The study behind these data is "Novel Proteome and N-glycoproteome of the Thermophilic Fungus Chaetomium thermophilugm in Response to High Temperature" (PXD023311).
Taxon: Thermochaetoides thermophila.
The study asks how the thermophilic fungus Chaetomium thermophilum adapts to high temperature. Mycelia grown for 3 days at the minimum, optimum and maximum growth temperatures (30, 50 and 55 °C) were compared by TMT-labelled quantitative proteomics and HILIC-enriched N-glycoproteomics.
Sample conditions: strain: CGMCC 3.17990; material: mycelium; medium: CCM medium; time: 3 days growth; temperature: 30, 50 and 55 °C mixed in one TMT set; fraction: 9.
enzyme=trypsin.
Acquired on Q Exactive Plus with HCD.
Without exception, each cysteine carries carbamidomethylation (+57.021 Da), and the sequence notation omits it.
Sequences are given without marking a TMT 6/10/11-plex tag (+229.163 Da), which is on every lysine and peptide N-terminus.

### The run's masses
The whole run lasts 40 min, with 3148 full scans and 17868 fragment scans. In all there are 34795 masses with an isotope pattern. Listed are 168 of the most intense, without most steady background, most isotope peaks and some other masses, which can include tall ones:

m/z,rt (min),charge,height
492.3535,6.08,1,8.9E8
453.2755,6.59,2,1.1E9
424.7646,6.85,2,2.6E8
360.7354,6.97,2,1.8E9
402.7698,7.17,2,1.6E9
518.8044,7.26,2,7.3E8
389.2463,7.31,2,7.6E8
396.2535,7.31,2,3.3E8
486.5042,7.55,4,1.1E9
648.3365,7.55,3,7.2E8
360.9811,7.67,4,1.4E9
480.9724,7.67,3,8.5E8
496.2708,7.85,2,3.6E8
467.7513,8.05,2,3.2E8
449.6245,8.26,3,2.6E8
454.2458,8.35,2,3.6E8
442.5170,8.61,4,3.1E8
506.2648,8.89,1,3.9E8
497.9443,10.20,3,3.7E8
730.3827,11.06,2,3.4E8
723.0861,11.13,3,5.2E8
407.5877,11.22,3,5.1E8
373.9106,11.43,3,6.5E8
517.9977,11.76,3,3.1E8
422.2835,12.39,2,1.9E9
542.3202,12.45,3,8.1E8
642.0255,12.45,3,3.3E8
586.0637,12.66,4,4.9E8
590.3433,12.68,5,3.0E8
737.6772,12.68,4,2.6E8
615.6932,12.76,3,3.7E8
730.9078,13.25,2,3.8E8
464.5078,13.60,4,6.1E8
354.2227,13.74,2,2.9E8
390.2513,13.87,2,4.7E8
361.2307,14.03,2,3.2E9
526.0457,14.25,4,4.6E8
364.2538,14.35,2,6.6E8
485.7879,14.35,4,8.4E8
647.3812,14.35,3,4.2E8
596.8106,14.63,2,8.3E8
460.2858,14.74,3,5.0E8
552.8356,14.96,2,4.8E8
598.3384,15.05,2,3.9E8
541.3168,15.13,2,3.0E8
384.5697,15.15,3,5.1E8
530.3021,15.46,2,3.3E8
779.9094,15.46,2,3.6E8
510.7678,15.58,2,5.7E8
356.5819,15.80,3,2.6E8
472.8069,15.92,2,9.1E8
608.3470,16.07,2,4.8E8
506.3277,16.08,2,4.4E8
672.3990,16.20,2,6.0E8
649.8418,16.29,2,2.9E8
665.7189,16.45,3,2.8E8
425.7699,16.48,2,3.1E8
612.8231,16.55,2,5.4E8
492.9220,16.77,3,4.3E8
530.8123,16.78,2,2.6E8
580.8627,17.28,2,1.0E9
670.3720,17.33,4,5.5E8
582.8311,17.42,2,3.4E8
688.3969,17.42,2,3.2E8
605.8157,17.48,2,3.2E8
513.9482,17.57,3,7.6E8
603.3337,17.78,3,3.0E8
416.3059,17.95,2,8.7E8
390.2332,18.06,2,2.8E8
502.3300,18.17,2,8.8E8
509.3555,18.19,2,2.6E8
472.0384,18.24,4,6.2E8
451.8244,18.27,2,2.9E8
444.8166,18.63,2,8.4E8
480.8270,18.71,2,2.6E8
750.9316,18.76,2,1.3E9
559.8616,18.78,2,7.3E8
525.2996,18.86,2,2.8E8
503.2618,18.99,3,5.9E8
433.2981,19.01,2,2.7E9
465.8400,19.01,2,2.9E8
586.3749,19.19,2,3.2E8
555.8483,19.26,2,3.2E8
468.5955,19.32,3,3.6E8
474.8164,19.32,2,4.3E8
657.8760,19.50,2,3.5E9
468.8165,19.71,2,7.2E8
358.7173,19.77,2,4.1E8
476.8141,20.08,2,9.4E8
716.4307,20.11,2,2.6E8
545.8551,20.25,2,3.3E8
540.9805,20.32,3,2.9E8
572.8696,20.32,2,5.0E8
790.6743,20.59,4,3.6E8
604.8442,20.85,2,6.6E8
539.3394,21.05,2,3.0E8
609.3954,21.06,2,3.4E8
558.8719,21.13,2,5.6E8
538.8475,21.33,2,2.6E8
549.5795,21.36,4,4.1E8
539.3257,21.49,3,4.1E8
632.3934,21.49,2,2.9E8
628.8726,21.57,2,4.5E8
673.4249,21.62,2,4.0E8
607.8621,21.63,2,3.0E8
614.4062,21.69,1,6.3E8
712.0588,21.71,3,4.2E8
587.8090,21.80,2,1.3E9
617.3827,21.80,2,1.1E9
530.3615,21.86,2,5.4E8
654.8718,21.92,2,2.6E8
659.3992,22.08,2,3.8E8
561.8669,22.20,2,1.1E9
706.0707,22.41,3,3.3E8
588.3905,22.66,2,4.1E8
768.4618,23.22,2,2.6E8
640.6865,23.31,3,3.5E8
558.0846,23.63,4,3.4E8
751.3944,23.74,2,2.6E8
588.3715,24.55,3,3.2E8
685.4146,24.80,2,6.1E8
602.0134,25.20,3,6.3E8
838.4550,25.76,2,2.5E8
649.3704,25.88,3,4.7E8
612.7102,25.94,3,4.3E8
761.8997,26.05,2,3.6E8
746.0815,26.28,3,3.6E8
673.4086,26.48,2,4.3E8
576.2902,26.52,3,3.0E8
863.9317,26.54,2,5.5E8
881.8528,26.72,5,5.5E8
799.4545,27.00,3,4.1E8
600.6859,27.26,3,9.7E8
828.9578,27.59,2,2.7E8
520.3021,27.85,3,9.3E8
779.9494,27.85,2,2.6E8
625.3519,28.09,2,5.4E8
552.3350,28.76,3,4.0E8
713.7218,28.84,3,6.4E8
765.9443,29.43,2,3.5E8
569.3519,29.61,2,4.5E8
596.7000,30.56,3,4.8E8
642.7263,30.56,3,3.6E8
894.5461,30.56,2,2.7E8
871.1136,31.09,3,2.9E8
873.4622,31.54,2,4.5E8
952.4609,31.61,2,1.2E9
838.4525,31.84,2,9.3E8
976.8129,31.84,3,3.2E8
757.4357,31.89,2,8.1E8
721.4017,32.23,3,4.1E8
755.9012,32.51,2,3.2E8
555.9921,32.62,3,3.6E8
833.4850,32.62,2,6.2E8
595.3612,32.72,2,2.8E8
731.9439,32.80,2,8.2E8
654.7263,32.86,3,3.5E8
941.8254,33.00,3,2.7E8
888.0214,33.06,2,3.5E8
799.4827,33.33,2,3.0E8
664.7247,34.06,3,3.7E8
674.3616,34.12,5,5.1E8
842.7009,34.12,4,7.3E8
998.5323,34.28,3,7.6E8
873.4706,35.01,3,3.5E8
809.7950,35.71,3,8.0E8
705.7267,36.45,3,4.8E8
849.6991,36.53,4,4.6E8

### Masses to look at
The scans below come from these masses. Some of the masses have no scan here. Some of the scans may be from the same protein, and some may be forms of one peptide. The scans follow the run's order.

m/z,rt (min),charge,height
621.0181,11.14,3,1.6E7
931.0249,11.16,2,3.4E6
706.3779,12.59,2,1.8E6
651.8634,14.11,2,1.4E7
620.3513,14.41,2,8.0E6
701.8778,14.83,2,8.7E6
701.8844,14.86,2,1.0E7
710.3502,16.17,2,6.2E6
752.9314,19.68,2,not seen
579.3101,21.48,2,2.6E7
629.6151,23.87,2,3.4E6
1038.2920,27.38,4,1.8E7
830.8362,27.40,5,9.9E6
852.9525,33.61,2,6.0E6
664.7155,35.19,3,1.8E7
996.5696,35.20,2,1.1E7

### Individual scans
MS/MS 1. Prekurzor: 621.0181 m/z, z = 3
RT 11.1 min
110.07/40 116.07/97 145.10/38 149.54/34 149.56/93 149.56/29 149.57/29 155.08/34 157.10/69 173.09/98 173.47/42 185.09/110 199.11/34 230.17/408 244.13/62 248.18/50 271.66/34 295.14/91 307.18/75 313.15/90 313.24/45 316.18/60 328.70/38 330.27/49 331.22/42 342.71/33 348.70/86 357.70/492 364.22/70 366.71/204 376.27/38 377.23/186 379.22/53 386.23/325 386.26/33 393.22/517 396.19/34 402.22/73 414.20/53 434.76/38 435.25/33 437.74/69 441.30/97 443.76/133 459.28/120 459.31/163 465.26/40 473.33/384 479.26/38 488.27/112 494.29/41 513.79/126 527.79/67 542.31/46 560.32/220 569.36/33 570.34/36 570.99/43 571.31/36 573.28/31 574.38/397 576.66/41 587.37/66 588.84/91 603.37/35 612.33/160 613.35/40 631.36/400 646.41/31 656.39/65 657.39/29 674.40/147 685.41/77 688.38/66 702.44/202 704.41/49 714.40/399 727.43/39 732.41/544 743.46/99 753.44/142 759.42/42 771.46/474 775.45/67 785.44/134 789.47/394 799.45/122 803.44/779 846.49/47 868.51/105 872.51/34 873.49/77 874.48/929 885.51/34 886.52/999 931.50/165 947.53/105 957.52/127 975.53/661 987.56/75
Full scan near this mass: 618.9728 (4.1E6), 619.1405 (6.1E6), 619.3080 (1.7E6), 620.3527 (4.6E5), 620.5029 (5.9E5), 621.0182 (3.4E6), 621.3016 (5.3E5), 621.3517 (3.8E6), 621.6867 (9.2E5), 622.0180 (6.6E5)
Proposed sequence: TQTATAATPSQTKP [very high, 99%]
From: ATP-dependent Clp protease proteolytic subunit (CTHT_0068390, G0SH21, Chaetomium thermophilum)
Peak labels: 116.07 (y1+); 473.33 (y2+); 574.38 (y3+); 702.44 (y4+); 789.47 (y5+); 886.52 (y6+); 443.76 (y6++); 987.56 (y7+); 494.29 (y7++); 331.22 (b1+); 459.28 (b2+); 560.32 (b3+); 631.36 (b4+); 732.41 (b5+); 803.44 (b6+); 874.48 (b7+); 975.53 (b8+); 873.49 (b13++); 685.41 (y4-NH3+); 342.71 (y4-H2O++); 771.46 (y5-H2O+); 386.23 (y5-H2O++); 868.51 (y6-H2O+); 434.76 (y6-H2O++); 435.25 (y6-NH3++); 542.31 (b3-H2O+); 613.35 (b4-H2O+); 714.40 (b5-H2O+); 785.44 (b6-H2O+); 957.52 (b8-H2O+); 704.41 (a5+); 775.45 (a6+); 846.49 (a7+); 947.53 (a8+); 145.10 (internal TA-CO); 155.08 (internal TA-H2O); 157.10 (internal PS-CO); 173.09 (internal TA); 185.09 (internal PS); 199.11 (internal TP); 244.13 (internal ATA); 295.14 (internal PSQ-H2O); 313.15 (internal PSQ); 414.20 (internal TPSQ); 441.30 (internal TK-H2O); 459.31 (internal TK); 569.36 (internal QTK-H2O); 587.37 (internal QTK); 674.40 (internal SQTK); 230.17 (tag ion)

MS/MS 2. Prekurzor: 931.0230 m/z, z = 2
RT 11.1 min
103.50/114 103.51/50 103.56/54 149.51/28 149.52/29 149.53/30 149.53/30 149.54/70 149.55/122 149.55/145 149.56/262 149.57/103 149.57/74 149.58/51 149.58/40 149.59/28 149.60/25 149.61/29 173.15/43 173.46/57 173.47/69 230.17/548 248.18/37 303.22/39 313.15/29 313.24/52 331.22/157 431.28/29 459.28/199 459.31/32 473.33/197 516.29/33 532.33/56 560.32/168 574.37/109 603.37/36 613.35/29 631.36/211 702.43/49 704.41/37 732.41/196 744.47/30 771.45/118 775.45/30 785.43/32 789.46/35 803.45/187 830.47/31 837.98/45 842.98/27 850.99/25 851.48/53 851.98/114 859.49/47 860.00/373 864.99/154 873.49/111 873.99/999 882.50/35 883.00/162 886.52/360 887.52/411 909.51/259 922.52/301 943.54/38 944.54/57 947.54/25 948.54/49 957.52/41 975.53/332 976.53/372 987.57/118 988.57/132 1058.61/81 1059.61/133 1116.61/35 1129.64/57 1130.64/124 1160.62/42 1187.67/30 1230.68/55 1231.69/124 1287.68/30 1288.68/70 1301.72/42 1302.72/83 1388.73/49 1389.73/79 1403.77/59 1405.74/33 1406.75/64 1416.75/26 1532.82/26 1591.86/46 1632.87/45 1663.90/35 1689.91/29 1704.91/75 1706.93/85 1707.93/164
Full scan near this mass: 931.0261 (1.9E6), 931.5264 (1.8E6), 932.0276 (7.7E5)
The same neutral mass as scan 1, in a different charge state and at about the same time. Recurring here: that scan's b8+, b13++, y2+, y3+, y4+, y5+, y6+ and y7+.
Proposed sequence: TQTATAATPSQTKP [very high, 99%]
From: ATP-dependent Clp protease proteolytic subunit (CTHT_0068390, G0SH21, Chaetomium thermophilum)
Peak labels: 473.33 (y2+); 574.37 (y3+); 702.43 (y4+); 789.46 (y5+); 886.52 (y6+); 987.57 (y7+); 1058.61 (y8+); 1129.64 (y9+); 1230.68 (y10+); 1301.72 (y11+); 331.22 (b1+); 459.28 (b2+); 560.32 (b3+); 631.36 (b4+); 732.41 (b5+); 803.45 (b6+); 975.53 (b8+); 1287.68 (b11+); 1388.73 (b12+); 873.49 (b13++); 771.45 (y5-H2O+); 613.35 (b4-H2O+); 785.43 (b6-H2O+); 957.52 (b8-H2O+); 864.99 (b13-NH3++); 303.22 (a1+); 431.28 (a2+); 532.33 (a3+); 603.37 (a4+); 704.41 (a5+); 775.45 (a6+); 947.54 (a8+); 922.52 (precursor-NH3++); 313.15 (internal PSQ); 230.17 (tag ion); 976.53 (b8+ M+1); 988.57 (y7+ M+1); 1389.73 (b12+ M+1)

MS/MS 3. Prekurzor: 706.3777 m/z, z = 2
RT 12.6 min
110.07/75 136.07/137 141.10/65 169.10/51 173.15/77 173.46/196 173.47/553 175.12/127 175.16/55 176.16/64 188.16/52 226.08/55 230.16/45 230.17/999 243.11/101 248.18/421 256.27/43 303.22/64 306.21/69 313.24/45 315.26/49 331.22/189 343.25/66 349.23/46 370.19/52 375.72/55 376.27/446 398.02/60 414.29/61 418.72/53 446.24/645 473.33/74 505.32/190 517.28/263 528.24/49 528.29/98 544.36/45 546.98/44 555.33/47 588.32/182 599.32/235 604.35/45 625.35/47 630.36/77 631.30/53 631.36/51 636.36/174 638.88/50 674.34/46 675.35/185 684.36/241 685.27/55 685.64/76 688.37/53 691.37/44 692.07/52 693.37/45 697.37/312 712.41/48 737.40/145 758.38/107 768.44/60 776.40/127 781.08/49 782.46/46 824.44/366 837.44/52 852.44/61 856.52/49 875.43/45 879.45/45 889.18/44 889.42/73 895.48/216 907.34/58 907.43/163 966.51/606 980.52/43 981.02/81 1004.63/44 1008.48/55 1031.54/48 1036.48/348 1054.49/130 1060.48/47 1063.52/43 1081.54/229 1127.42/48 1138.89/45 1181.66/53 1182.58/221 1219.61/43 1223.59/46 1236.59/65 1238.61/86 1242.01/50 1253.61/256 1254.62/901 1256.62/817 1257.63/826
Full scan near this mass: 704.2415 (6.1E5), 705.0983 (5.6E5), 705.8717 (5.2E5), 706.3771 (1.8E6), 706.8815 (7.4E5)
Proposed sequence: TDAASTMEK [very high, 99%]
From: Tyrosine-protein phosphatase-like protein (CTHT_0016240, G0S275, Chaetomium thermophilum)
Peak labels: 376.27 (y1+); 505.32 (y2+); 636.36 (y3+); 737.40 (y4+); 824.44 (y5+); 895.48 (y6+); 966.51 (y7+); 1081.54 (y8+); 331.22 (b1+); 446.24 (b2+); 517.28 (b3+); 588.32 (b4+); 675.35 (b5+); 776.40 (b6+); 907.43 (b7+); 1036.48 (b8+); 1063.52 (y8-H2O+); 758.38 (b6-H2O+); 889.42 (b7-H2O+); 303.22 (a1+); 879.45 (a7+); 1008.48 (a8+); 697.37 (precursor-H2O++); 230.17 (tag ion)

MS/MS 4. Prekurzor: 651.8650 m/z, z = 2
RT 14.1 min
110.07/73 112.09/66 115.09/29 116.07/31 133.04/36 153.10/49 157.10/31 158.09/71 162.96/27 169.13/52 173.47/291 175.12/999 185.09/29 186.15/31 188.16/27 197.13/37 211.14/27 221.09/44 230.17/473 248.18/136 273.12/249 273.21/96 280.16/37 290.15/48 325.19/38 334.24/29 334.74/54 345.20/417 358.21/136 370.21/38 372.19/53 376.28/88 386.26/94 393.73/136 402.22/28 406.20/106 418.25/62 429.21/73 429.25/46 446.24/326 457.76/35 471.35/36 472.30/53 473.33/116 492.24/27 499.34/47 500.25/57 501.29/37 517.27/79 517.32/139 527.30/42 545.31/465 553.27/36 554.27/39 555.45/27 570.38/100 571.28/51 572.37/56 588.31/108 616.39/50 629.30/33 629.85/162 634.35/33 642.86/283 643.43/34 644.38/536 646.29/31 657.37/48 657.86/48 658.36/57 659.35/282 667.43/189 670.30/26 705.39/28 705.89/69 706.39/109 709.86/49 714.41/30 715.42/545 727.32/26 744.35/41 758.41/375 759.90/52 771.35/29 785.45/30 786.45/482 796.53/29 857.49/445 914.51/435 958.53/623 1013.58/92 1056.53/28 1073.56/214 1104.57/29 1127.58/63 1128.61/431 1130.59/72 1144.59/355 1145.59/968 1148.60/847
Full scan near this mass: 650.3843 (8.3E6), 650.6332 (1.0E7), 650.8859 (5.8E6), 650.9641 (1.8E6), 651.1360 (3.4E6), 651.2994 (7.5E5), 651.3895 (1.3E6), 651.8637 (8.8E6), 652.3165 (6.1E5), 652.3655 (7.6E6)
Proposed sequence: DTVVAAAGVDR [very high, 99%]
From: Peroxin-7 (CTHT_0033090, G0S5I6, Chaetomium thermophilum)
Peak labels: 175.12 (y1+); 290.15 (y2+); 517.27 (y5+); 588.31 (y6+); 659.35 (y7+); 758.41 (y8+); 958.53 (y10+); 345.20 (b1+); 446.24 (b2+); 545.31 (b3+); 644.38 (b4+); 715.42 (b5+); 786.45 (b6+); 857.49 (b7+); 914.51 (b8+); 1013.58 (b9+); 1128.61 (b10+); 158.09 (y1-NH3+); 273.12 (y2-NH3+); 372.19 (y3-NH3+); 429.21 (y4-NH3+); 500.25 (y5-NH3+); 571.28 (y6-NH3+); 527.30 (b3-H2O+); 418.25 (a2+); 517.32 (a3+); 616.39 (a4+); 642.86 (precursor-H2O++); 157.10 (internal GV); 112.09 (R-NH3 immonium); 230.17 (tag ion)

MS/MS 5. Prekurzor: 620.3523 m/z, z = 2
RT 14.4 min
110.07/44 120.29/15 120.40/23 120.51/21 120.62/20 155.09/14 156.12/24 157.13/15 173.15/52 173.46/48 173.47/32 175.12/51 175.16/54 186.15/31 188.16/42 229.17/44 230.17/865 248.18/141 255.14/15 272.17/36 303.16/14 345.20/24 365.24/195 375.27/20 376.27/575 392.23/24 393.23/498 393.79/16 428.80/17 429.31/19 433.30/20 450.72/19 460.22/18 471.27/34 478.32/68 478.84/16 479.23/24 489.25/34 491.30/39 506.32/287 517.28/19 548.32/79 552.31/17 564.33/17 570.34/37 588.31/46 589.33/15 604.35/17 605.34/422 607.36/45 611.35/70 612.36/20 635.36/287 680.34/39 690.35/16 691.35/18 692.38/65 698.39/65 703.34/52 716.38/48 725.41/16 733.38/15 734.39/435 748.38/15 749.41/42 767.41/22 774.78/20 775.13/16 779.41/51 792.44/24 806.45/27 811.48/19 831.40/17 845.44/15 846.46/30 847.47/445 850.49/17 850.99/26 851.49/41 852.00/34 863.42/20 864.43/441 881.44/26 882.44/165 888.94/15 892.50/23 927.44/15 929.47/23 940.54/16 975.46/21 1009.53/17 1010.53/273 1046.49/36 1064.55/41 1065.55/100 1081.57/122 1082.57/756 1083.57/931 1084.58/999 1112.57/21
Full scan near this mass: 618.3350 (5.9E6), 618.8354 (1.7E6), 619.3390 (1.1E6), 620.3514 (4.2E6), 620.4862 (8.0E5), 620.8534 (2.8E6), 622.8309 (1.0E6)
Proposed sequence: YIEGGDK [very high, 99%]
From: Clustered mitochondria protein homolog (CLU1, G0S6Y4, Chaetomium thermophilum)
Peak labels: 376.27 (y1+); 491.30 (y2+); 548.32 (y3+); 605.34 (y4+); 734.39 (y5+); 847.47 (y6+); 393.23 (b1+); 506.32 (b2+); 635.36 (b3+); 692.38 (b4+); 749.41 (b5+); 864.43 (b6+); 588.31 (y4-NH3+); 716.38 (y5-H2O+); 365.24 (a1+); 478.32 (a2+); 607.36 (a3+); 611.35 (precursor-H2O++); 230.17 (tag ion)

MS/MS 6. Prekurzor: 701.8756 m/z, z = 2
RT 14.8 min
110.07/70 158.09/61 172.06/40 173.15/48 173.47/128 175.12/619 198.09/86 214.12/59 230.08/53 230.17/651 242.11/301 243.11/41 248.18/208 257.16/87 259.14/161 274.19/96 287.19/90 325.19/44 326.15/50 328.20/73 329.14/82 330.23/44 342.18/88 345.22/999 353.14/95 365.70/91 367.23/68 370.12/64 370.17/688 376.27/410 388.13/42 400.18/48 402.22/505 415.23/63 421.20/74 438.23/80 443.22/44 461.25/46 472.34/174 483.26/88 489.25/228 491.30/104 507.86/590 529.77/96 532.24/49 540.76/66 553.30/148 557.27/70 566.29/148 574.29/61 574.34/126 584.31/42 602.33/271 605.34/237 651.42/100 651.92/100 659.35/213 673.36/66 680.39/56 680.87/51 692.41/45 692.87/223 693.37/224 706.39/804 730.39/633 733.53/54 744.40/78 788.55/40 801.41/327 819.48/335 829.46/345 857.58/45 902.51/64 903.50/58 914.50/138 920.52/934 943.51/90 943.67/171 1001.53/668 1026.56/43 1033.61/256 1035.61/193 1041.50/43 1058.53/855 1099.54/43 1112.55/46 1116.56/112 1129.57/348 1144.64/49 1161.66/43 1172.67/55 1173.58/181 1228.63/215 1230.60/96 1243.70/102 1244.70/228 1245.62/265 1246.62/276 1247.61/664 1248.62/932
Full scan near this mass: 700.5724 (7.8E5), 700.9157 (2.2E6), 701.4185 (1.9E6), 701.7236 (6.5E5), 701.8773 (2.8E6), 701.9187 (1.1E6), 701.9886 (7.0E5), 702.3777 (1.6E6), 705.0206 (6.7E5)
Proposed sequence: GDSIGAVNDAVR [very high, 99%]
From: Uncharacterized protein (CTHT_0073040, G0SHQ9, Chaetomium thermophilum)
Peak labels: 175.12 (y1+); 274.19 (y2+); 345.22 (y3+); 574.29 (y5+); 673.36 (y6+); 744.40 (y7+); 801.41 (y8+); 914.50 (y9+); 1001.53 (y10+); 1116.56 (y11+); 287.19 (b1+); 402.22 (b2+); 489.25 (b3+); 602.33 (b4+); 659.35 (b5+); 730.39 (b6+); 829.46 (b7+); 943.51 (b8+); 1058.53 (b9+); 1129.57 (b10+); 1228.63 (b11+); 158.09 (y1-NH3+); 257.16 (y2-NH3+); 328.20 (y3-NH3+); 443.22 (y4-NH3+); 557.27 (y5-NH3+); 1099.54 (y11-NH3+); 1041.50 (b9-NH3+); 461.25 (a3+); 574.34 (a4+); 692.87 (precursor-H2O++); 693.37 (precursor-NH3++); 329.14 (internal VND); 342.18 (internal GAVN); 400.18 (internal AVND); 230.17 (tag ion)

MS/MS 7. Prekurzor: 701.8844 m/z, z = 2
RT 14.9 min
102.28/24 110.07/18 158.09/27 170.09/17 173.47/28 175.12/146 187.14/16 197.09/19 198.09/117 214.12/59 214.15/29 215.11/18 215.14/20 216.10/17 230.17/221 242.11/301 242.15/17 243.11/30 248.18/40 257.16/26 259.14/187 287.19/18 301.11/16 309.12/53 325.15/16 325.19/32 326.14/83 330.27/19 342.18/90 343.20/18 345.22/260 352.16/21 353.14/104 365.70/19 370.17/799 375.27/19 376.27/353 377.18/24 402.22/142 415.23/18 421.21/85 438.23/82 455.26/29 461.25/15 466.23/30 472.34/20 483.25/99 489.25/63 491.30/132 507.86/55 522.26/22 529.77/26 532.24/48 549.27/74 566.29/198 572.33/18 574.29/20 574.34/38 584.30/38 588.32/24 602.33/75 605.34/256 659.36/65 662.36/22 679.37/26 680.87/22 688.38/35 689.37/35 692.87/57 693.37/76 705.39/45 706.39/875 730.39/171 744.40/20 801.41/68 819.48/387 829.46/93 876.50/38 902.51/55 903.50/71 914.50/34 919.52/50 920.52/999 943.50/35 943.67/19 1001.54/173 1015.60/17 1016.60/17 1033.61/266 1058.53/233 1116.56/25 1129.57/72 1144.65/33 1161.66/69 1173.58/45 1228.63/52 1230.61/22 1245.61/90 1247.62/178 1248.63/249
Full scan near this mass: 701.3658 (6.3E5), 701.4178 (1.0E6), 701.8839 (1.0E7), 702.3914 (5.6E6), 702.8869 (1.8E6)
Same precursor as scan 6 and at about the same time. Shared peaks include that scan's b11+, y1+, y3+, y5+, y7+, y9+, y10+ and y11+.
Proposed sequence: GDSIGAVNDAVR [high, 90%]
From: Uncharacterized protein (CTHT_0073040, G0SHQ9, Chaetomium thermophilum)
Peak labels: 175.12 (y1+); 345.22 (y3+); 574.29 (y5+); 744.40 (y7+); 914.50 (y9+); 1001.54 (y10+); 1116.56 (y11+); 287.19 (b1+); 402.22 (b2+); 489.25 (b3+); 602.33 (b4+); 659.36 (b5+); 730.39 (b6+); 829.46 (b7+); 943.50 (b8+); 1058.53 (b9+); 1129.57 (b10+); 1228.63 (b11+); 158.09 (y1-NH3+); 257.16 (y2-NH3+); 461.25 (a3+); 574.34 (a4+); 692.87 (precursor-H2O++); 693.37 (precursor-NH3++); 242.15 (internal IGA); 301.11 (internal NDA); 342.18 (internal GAVN); 230.17 (tag ion)

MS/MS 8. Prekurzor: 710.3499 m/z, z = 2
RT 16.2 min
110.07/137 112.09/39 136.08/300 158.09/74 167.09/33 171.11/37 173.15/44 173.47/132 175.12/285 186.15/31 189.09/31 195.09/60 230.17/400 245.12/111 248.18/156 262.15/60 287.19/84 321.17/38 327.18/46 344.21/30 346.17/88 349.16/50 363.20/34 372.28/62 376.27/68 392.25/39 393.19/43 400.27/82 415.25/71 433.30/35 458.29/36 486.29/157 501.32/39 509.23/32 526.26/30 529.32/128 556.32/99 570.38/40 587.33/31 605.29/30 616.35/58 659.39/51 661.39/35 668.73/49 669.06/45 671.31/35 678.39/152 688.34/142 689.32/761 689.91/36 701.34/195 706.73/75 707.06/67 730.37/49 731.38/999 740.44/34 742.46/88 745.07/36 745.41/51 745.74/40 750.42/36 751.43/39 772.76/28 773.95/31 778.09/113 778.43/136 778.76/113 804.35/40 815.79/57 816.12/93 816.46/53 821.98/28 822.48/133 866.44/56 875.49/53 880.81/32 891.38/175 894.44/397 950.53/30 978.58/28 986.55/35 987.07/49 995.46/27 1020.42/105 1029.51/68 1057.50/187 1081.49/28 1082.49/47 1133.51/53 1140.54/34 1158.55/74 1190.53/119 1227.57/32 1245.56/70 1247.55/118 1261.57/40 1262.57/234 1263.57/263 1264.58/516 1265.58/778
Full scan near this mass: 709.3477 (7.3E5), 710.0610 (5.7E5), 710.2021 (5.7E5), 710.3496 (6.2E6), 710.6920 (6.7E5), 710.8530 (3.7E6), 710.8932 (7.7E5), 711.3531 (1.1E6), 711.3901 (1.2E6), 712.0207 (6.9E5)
Proposed sequence: GLESDYYTSR [very high, 99%]
From: Uncharacterized protein (CTHT_0073040, G0SHQ9, Chaetomium thermophilum)
Peak labels: 175.12 (y1+); 262.15 (y2+); 363.20 (y3+); 526.26 (y4+); 689.32 (y5+); 804.35 (y6+); 891.38 (y7+); 1020.42 (y8+); 1133.51 (y9+); 287.19 (b1+); 400.27 (b2+); 529.32 (b3+); 616.35 (b4+); 731.38 (b5+); 894.44 (b6+); 1057.50 (b7+); 1158.55 (b8+); 158.09 (y1-NH3+); 245.12 (y2-NH3+); 346.17 (y3-NH3+); 509.23 (y4-NH3+); 671.31 (y5-H2O+); 1140.54 (b8-H2O+); 1227.57 (b9-H2O+); 372.28 (a2+); 501.32 (a3+); 866.44 (a6+); 1029.51 (a7+); 701.34 (precursor-H2O++); 189.09 (internal TS); 112.09 (R-NH3 immonium); 136.08 (Y immonium); 230.17 (tag ion)

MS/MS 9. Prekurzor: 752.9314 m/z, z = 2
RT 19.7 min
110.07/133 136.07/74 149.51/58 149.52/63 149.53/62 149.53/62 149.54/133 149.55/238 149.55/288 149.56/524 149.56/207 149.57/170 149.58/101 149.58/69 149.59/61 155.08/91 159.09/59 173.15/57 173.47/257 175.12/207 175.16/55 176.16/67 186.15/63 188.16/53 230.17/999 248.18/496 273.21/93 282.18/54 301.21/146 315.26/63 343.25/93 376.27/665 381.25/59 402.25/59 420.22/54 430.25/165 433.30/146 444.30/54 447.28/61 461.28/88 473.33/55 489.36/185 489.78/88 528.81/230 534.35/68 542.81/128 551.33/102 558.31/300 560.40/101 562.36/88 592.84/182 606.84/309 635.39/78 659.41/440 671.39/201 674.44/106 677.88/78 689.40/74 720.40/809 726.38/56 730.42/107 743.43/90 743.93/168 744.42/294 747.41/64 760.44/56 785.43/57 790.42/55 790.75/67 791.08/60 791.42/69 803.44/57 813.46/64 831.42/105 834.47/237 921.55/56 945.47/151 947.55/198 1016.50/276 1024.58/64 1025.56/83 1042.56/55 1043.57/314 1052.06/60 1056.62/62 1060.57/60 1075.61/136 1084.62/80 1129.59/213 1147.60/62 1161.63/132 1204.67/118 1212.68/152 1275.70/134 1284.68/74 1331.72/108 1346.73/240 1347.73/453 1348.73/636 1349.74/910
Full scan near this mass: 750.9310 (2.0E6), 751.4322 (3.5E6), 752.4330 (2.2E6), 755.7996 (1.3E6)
Proposed sequence: AEQLCNALK [very high, 99%]
From: Tetratricopeptide repeat protein 1 (CTHT_0023040, G0S4P3, Chaetomium thermophilum)
Peak labels: 376.27 (y1+); 489.36 (y2+); 560.40 (y3+); 674.44 (y4+); 834.47 (y5+); 947.55 (y6+); 1075.61 (y7+); 1204.67 (y8+); 301.21 (b1+); 430.25 (b2+); 558.31 (b3+); 671.39 (b4+); 831.42 (b5+); 945.47 (b6+); 1016.50 (b7+); 1129.59 (b8+); 273.21 (a1+); 402.25 (a2+); 743.93 (precursor-H2O++); 744.42 (precursor-NH3++); 230.17 (tag ion)

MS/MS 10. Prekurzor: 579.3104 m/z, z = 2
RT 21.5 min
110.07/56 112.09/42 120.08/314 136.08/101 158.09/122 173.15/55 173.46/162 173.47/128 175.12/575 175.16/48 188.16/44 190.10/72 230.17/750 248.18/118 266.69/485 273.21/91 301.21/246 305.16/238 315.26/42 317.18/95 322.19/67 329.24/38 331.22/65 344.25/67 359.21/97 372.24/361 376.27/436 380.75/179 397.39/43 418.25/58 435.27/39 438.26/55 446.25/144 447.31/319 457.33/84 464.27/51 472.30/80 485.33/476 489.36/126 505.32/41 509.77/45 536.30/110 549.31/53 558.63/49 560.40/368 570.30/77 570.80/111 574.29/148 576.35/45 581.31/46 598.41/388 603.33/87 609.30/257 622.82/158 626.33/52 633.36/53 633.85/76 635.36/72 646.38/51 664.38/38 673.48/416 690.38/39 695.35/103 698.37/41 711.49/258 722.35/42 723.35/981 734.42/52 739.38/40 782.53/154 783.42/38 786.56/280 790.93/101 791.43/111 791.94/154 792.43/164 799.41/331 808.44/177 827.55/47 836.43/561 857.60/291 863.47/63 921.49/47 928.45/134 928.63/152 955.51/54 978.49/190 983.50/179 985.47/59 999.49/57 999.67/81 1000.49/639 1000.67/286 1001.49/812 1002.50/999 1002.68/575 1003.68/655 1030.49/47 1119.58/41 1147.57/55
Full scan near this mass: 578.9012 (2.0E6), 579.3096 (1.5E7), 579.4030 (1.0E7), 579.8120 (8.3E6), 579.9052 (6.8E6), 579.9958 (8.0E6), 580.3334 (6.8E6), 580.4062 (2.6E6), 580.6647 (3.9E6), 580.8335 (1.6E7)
Proposed sequence: ESYNIFR [very high, 99%]
From: Clustered mitochondria protein homolog (CLU1, G0S6Y4, Chaetomium thermophilum)
Peak labels: 175.12 (y1+); 322.19 (y2+); 435.27 (y3+); 549.31 (y4+); 799.41 (y6+); 359.21 (b1+); 446.25 (b2+); 609.30 (b3+); 723.35 (b4+); 836.43 (b5+); 983.50 (b6+); 158.09 (y1-NH3+); 305.16 (y2-NH3+); 695.35 (y5-NH3+); 331.22 (a1+); 418.25 (a2+); 581.31 (a3+); 808.44 (a5+); 955.51 (a6+); 570.30 (precursor-H2O++); 570.80 (precursor-NH3++); 112.09 (R-NH3 immonium); 120.08 (F immonium); 136.08 (Y immonium); 230.17 (tag ion)
Apparently also in the isolation window: AAIIIAK/2 at m/z 579.40, with 372.24 (b2+); 376.27 (y1+); 447.31 (y2+); 485.33 (b3+); 560.40 (y3+); 598.41 (b4+); 673.48 (y4+); 711.49 (b5+); 782.53 (b6+); 786.56 (y5+); 857.60 (y6+)

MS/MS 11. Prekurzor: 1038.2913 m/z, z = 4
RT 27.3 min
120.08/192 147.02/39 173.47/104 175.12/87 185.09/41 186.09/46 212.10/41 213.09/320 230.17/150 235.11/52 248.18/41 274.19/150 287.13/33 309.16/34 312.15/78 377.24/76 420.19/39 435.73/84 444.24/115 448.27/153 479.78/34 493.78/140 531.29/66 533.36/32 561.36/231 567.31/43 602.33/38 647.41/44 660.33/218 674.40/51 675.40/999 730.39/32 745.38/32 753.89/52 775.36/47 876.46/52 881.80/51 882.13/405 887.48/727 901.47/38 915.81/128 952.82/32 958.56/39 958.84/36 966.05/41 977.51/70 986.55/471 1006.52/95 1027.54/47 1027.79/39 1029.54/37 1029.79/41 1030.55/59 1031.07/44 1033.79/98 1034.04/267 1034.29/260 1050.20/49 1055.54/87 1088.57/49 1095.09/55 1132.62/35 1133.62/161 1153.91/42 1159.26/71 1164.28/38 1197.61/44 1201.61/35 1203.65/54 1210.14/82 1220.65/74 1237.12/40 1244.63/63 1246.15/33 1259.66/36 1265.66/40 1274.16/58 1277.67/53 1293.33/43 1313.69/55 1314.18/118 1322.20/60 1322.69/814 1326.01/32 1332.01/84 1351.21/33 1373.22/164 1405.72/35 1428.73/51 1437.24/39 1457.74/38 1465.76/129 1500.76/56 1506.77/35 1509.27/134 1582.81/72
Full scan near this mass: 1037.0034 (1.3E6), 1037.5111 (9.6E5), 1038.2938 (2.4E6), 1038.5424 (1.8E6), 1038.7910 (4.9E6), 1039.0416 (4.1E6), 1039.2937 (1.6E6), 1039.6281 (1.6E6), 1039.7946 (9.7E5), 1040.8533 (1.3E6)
Proposed sequence: FALNPDVFSGQTPQTEEEKEQLAKDEQEVR [very high, 99%]
From: Clustered mitochondria protein homolog (CLU1, G0S6Y4, Chaetomium thermophilum)
Peak labels: 175.12 (y1+); 274.19 (y2+); 531.29 (y4+); 660.33 (y5+); 775.36 (y6+); 1132.62 (y7+); 1203.65 (y8+); 602.33 (y8++); 966.05 (y12++); 1095.09 (y14++); 730.39 (y14+++); 1210.14 (y16++); 1274.16 (y17++); 1322.69 (y18++); 882.13 (y18+++); 1373.22 (y19++); 915.81 (y19+++); 1437.24 (y20++); 1465.76 (y21++); 977.51 (y21+++); 1509.27 (y22++); 1006.52 (y22+++); 1582.81 (y23++); 1055.54 (y23+++); 1088.57 (y24+++); 1159.26 (y26+++); 377.24 (b1+); 448.27 (b2+); 561.36 (b3+); 675.40 (b4+); 887.48 (b6+); 986.55 (b7+); 1133.62 (b8+); 1220.65 (b9+); 1277.67 (b10+); 1405.72 (b11+); 1506.77 (b12+); 1164.28 (b25+++); 1326.01 (b29+++); 1201.61 (y16-NH3++); 1265.66 (y17-NH3++); 1313.69 (y18-H2O++); 1314.18 (y18-NH3++); 1428.73 (y20-NH3++); 1259.66 (b10-H2O+); 1500.76 (b23-H2O++); 533.36 (a3+); 647.41 (a4+); 1033.79 (precursor-H2O++++); 1034.04 (precursor-NH3++++); 185.09 (internal PD-CO); 186.09 (internal GQ); 212.10 (internal NP); 213.09 (internal PD); 235.11 (internal FS); 287.13 (internal GQT); 312.15 (internal PDV); 420.19 (internal FSGQ); 120.08 (F immonium); 230.17 (tag ion); 1034.29 (precursor-NH3++++ M+1)

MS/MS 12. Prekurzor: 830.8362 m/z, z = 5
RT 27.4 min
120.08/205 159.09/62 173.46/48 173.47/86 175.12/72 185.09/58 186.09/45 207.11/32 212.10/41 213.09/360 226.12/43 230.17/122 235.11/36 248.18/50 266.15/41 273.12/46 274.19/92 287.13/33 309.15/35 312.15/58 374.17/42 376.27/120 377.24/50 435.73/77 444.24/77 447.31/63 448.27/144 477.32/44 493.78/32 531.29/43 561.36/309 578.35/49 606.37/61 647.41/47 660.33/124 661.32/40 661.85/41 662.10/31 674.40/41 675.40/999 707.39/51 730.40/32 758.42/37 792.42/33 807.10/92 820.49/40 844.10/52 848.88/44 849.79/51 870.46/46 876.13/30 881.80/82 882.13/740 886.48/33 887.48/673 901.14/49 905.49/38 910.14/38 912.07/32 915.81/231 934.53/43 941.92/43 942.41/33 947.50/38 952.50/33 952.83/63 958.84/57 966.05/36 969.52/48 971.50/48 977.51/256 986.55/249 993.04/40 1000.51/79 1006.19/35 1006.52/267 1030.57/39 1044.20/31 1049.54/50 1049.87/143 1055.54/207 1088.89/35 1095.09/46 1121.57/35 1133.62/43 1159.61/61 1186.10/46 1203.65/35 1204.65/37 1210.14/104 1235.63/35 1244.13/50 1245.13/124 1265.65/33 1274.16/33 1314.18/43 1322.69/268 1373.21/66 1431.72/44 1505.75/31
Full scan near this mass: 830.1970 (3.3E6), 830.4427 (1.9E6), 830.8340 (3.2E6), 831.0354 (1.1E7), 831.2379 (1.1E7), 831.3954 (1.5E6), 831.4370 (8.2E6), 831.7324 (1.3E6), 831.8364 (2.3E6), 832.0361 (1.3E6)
Same neutral mass as scan 11, in a different charge state and at about the same time. The peaks in common include that scan's y17++, y18++, y18+++, y19++, y19+++, y21+++, y22+++ and y23+++.
Proposed sequence: FALNPDVFSGQTPQTEEEKEQLAKDEQEVR [very high, 99%]
From: Clustered mitochondria protein homolog (CLU1, G0S6Y4, Chaetomium thermophilum)
Peak labels: 175.12 (y1+); 274.19 (y2+); 531.29 (y4+); 266.15 (y4++); 660.33 (y5+); 1203.65 (y8+); 966.05 (y12++); 1030.57 (y13++); 1095.09 (y14++); 730.40 (y14+++); 1159.61 (y15++); 1210.14 (y16++); 807.10 (y16+++); 1274.16 (y17++); 849.79 (y17+++); 1322.69 (y18++); 882.13 (y18+++); 1373.21 (y19++); 915.81 (y19+++); 977.51 (y21+++); 1006.52 (y22+++); 1055.54 (y23+++); 377.24 (b1+); 448.27 (b2+); 561.36 (b3+); 675.40 (b4+); 887.48 (b6+); 986.55 (b7+); 1133.62 (b8+); 1265.65 (y17-NH3++); 1314.18 (y18-NH3++); 870.46 (b6-NH3+); 969.52 (b7-NH3+); 647.41 (a4+); 185.09 (internal PD-CO); 186.09 (internal GQ); 207.11 (internal FS-CO); 212.10 (internal NP); 213.09 (internal PD); 226.12 (internal PQ); 235.11 (internal FS); 273.12 (internal SGQ); 287.13 (internal GQT); 312.15 (internal PDV); 374.17 (internal SGQT); 120.08 (F immonium); 230.17 (tag ion); 1204.65 (y8+ M+1)

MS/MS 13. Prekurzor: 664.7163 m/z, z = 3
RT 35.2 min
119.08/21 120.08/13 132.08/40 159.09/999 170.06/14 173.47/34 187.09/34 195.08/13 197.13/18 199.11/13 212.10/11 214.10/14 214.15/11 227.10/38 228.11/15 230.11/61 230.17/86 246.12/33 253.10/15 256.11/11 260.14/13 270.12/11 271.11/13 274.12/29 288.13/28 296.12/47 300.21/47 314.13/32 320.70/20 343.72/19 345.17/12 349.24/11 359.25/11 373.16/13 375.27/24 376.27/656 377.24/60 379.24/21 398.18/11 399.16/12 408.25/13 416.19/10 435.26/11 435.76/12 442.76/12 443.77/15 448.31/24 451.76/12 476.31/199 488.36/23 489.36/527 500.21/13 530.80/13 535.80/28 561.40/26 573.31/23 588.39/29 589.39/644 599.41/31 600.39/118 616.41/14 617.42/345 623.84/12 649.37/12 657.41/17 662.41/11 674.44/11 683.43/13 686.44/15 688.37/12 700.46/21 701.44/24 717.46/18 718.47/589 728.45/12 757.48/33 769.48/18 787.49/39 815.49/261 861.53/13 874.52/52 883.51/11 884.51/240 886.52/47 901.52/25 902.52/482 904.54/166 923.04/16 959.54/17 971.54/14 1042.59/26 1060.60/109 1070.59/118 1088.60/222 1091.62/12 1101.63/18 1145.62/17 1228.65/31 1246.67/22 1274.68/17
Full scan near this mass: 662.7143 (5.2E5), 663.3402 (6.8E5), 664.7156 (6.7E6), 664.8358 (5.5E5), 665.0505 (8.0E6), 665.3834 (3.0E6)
Proposed sequence: FVLPESWWTQIK [very high, 99%]
From: Clustered mitochondria protein homolog (CLU1, G0S6Y4, Chaetomium thermophilum)
Peak labels: 376.27 (y1+); 489.36 (y2+); 617.42 (y3+); 718.47 (y4+); 904.54 (y5+); 377.24 (b1+); 476.31 (b2+); 589.39 (b3+); 686.44 (b4+); 815.49 (b5+); 902.52 (b6+); 1088.60 (b7+); 1274.68 (b8+); 359.25 (y1-NH3+); 599.41 (y3-H2O+); 600.39 (y3-NH3+); 700.46 (y4-H2O+); 701.44 (y4-NH3+); 443.77 (y5-H2O++); 884.51 (b6-H2O+); 1070.59 (b7-H2O+); 349.24 (a1+); 448.31 (a2+); 561.40 (a3+); 787.49 (a5+); 874.52 (a6+); 1060.60 (a7+); 199.11 (internal PE-CO); 212.10 (internal TQ-H2O); 227.10 (internal PE); 230.11 (internal TQ); 246.12 (internal SW-CO); 256.11 (internal SW-H2O); 260.14 (internal WT-CO); 270.12 (internal WT-H2O); 274.12 (internal SW); 288.13 (internal WT); 296.12 (internal PES-H2O); 314.13 (internal PES); 345.17 (internal WW-CO); 373.16 (internal WW); 398.18 (internal WTQ-H2O); 416.19 (internal WTQ); 500.21 (internal PESW); 120.08 (F immonium); 159.09 (W immonium); 230.17 (tag ion)

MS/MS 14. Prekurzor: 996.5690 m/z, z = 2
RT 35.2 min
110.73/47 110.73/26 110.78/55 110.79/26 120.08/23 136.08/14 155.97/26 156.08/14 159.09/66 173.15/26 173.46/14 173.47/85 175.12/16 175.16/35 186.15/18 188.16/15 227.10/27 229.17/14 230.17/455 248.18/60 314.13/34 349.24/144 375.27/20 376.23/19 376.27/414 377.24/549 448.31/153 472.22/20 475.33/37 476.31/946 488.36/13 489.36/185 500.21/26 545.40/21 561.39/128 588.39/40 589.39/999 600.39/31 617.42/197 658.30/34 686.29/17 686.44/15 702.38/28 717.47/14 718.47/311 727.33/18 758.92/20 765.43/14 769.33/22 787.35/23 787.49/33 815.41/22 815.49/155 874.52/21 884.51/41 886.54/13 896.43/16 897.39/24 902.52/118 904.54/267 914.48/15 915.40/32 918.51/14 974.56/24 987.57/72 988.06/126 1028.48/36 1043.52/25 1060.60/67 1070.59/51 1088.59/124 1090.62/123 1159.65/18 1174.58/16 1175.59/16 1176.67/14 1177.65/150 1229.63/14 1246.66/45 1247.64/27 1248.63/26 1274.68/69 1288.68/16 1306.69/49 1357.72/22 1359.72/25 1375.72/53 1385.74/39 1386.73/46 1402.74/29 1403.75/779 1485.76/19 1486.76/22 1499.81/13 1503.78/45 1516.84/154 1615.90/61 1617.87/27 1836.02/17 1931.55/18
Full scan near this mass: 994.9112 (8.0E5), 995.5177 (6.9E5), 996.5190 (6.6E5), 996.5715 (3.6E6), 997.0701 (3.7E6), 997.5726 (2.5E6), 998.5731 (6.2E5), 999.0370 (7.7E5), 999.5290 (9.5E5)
The same neutral mass as scan 13, in a different charge state and at about the same time. Shared peaks include scan 13's b6+, b7+, b8+, y1+, y2+, y3+, y4+ and y5+.
Proposed sequence: FVLPESWWTQIK [very high, 99%]
From: Clustered mitochondria protein homolog (CLU1, G0S6Y4, Chaetomium thermophilum)
Peak labels: 376.27 (y1+); 489.36 (y2+); 617.42 (y3+); 718.47 (y4+); 904.54 (y5+); 1090.62 (y6+); 1177.65 (y7+); 1306.69 (y8+); 1403.75 (y9+); 702.38 (y9++); 1516.84 (y10+); 758.92 (y10++); 1615.90 (y11+); 377.24 (b1+); 476.31 (b2+); 589.39 (b3+); 686.44 (b4+); 815.49 (b5+); 902.52 (b6+); 1088.59 (b7+); 1274.68 (b8+); 1375.72 (b9+); 1503.78 (b10+); 600.39 (y3-NH3+); 886.54 (y5-H2O+); 1159.65 (y7-H2O+); 1288.68 (y8-H2O+); 1385.74 (y9-H2O+); 1386.73 (y9-NH3+); 1499.81 (y10-NH3+); 884.51 (b6-H2O+); 1070.59 (b7-H2O+); 1357.72 (b9-H2O+); 1485.76 (b10-H2O+); 1486.76 (b10-NH3+); 349.24 (a1+); 448.31 (a2+); 561.39 (a3+); 787.49 (a5+); 874.52 (a6+); 1060.60 (a7+); 987.57 (precursor-H2O++); 988.06 (precursor-NH3++); 227.10 (internal PE); 314.13 (internal PES); 500.21 (internal PESW); 686.29 (internal PESWW); 120.08 (F immonium); 159.09 (W immonium); 230.17 (tag ion)

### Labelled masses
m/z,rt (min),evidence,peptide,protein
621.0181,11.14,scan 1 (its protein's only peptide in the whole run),TQTATAATPSQTKP,ATP-dependent Clp protease proteolytic subunit (G0SH21) (rests on one peptide)
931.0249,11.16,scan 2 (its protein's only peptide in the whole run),TQTATAATPSQTKP,ATP-dependent Clp protease proteolytic subunit (G0SH21) (rests on one peptide)
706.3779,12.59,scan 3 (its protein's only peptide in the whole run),TDAASTMEK,Tyrosine-protein phosphatase-like protein (G0S275) (rests on one peptide)
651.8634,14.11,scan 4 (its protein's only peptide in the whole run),DTVVAAAGVDR,Peroxin-7 (G0S5I6) (rests on one peptide)
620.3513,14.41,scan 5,YIEGGDK,CLU1
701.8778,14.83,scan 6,GDSIGAVNDAVR,Uncharacterized protein (G0SHQ9)
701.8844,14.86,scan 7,GDSIGAVNDAVR,Uncharacterized protein (G0SHQ9)
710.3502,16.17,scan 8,GLESDYYTSR,Uncharacterized protein (G0SHQ9)
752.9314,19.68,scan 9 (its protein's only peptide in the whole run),AEQLCNALK,Tetratricopeptide repeat protein 1 (G0S4P3) (rests on one peptide)
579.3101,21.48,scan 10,ESYNIFR,CLU1
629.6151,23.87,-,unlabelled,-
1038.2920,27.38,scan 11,FALNPDVFSGQTPQTEEEKEQLAKDEQEVR,CLU1
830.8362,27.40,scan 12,FALNPDVFSGQTPQTEEEKEQLAKDEQEVR,CLU1
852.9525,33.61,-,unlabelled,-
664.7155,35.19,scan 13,FVLPESWWTQIK,CLU1
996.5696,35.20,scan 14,FVLPESWWTQIK,CLU1

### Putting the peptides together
- Scans 5, 10, 11, 12, 13 and 14: 4 peptides of Clustered mitochondria protein homolog (CLU1, G0S6Y4, Chaetomium thermophilum). These scans cover residues 663-692, 844-855, 1148-1154 and 1236-1242 of its 1276 residues.
- Scans 6, 7 and 8: 2 peptides of Uncharacterized protein (CTHT_0073040, G0SHQ9, Chaetomium thermophilum). These scans cover residues 39-48 and 241-252 of its 276 residues.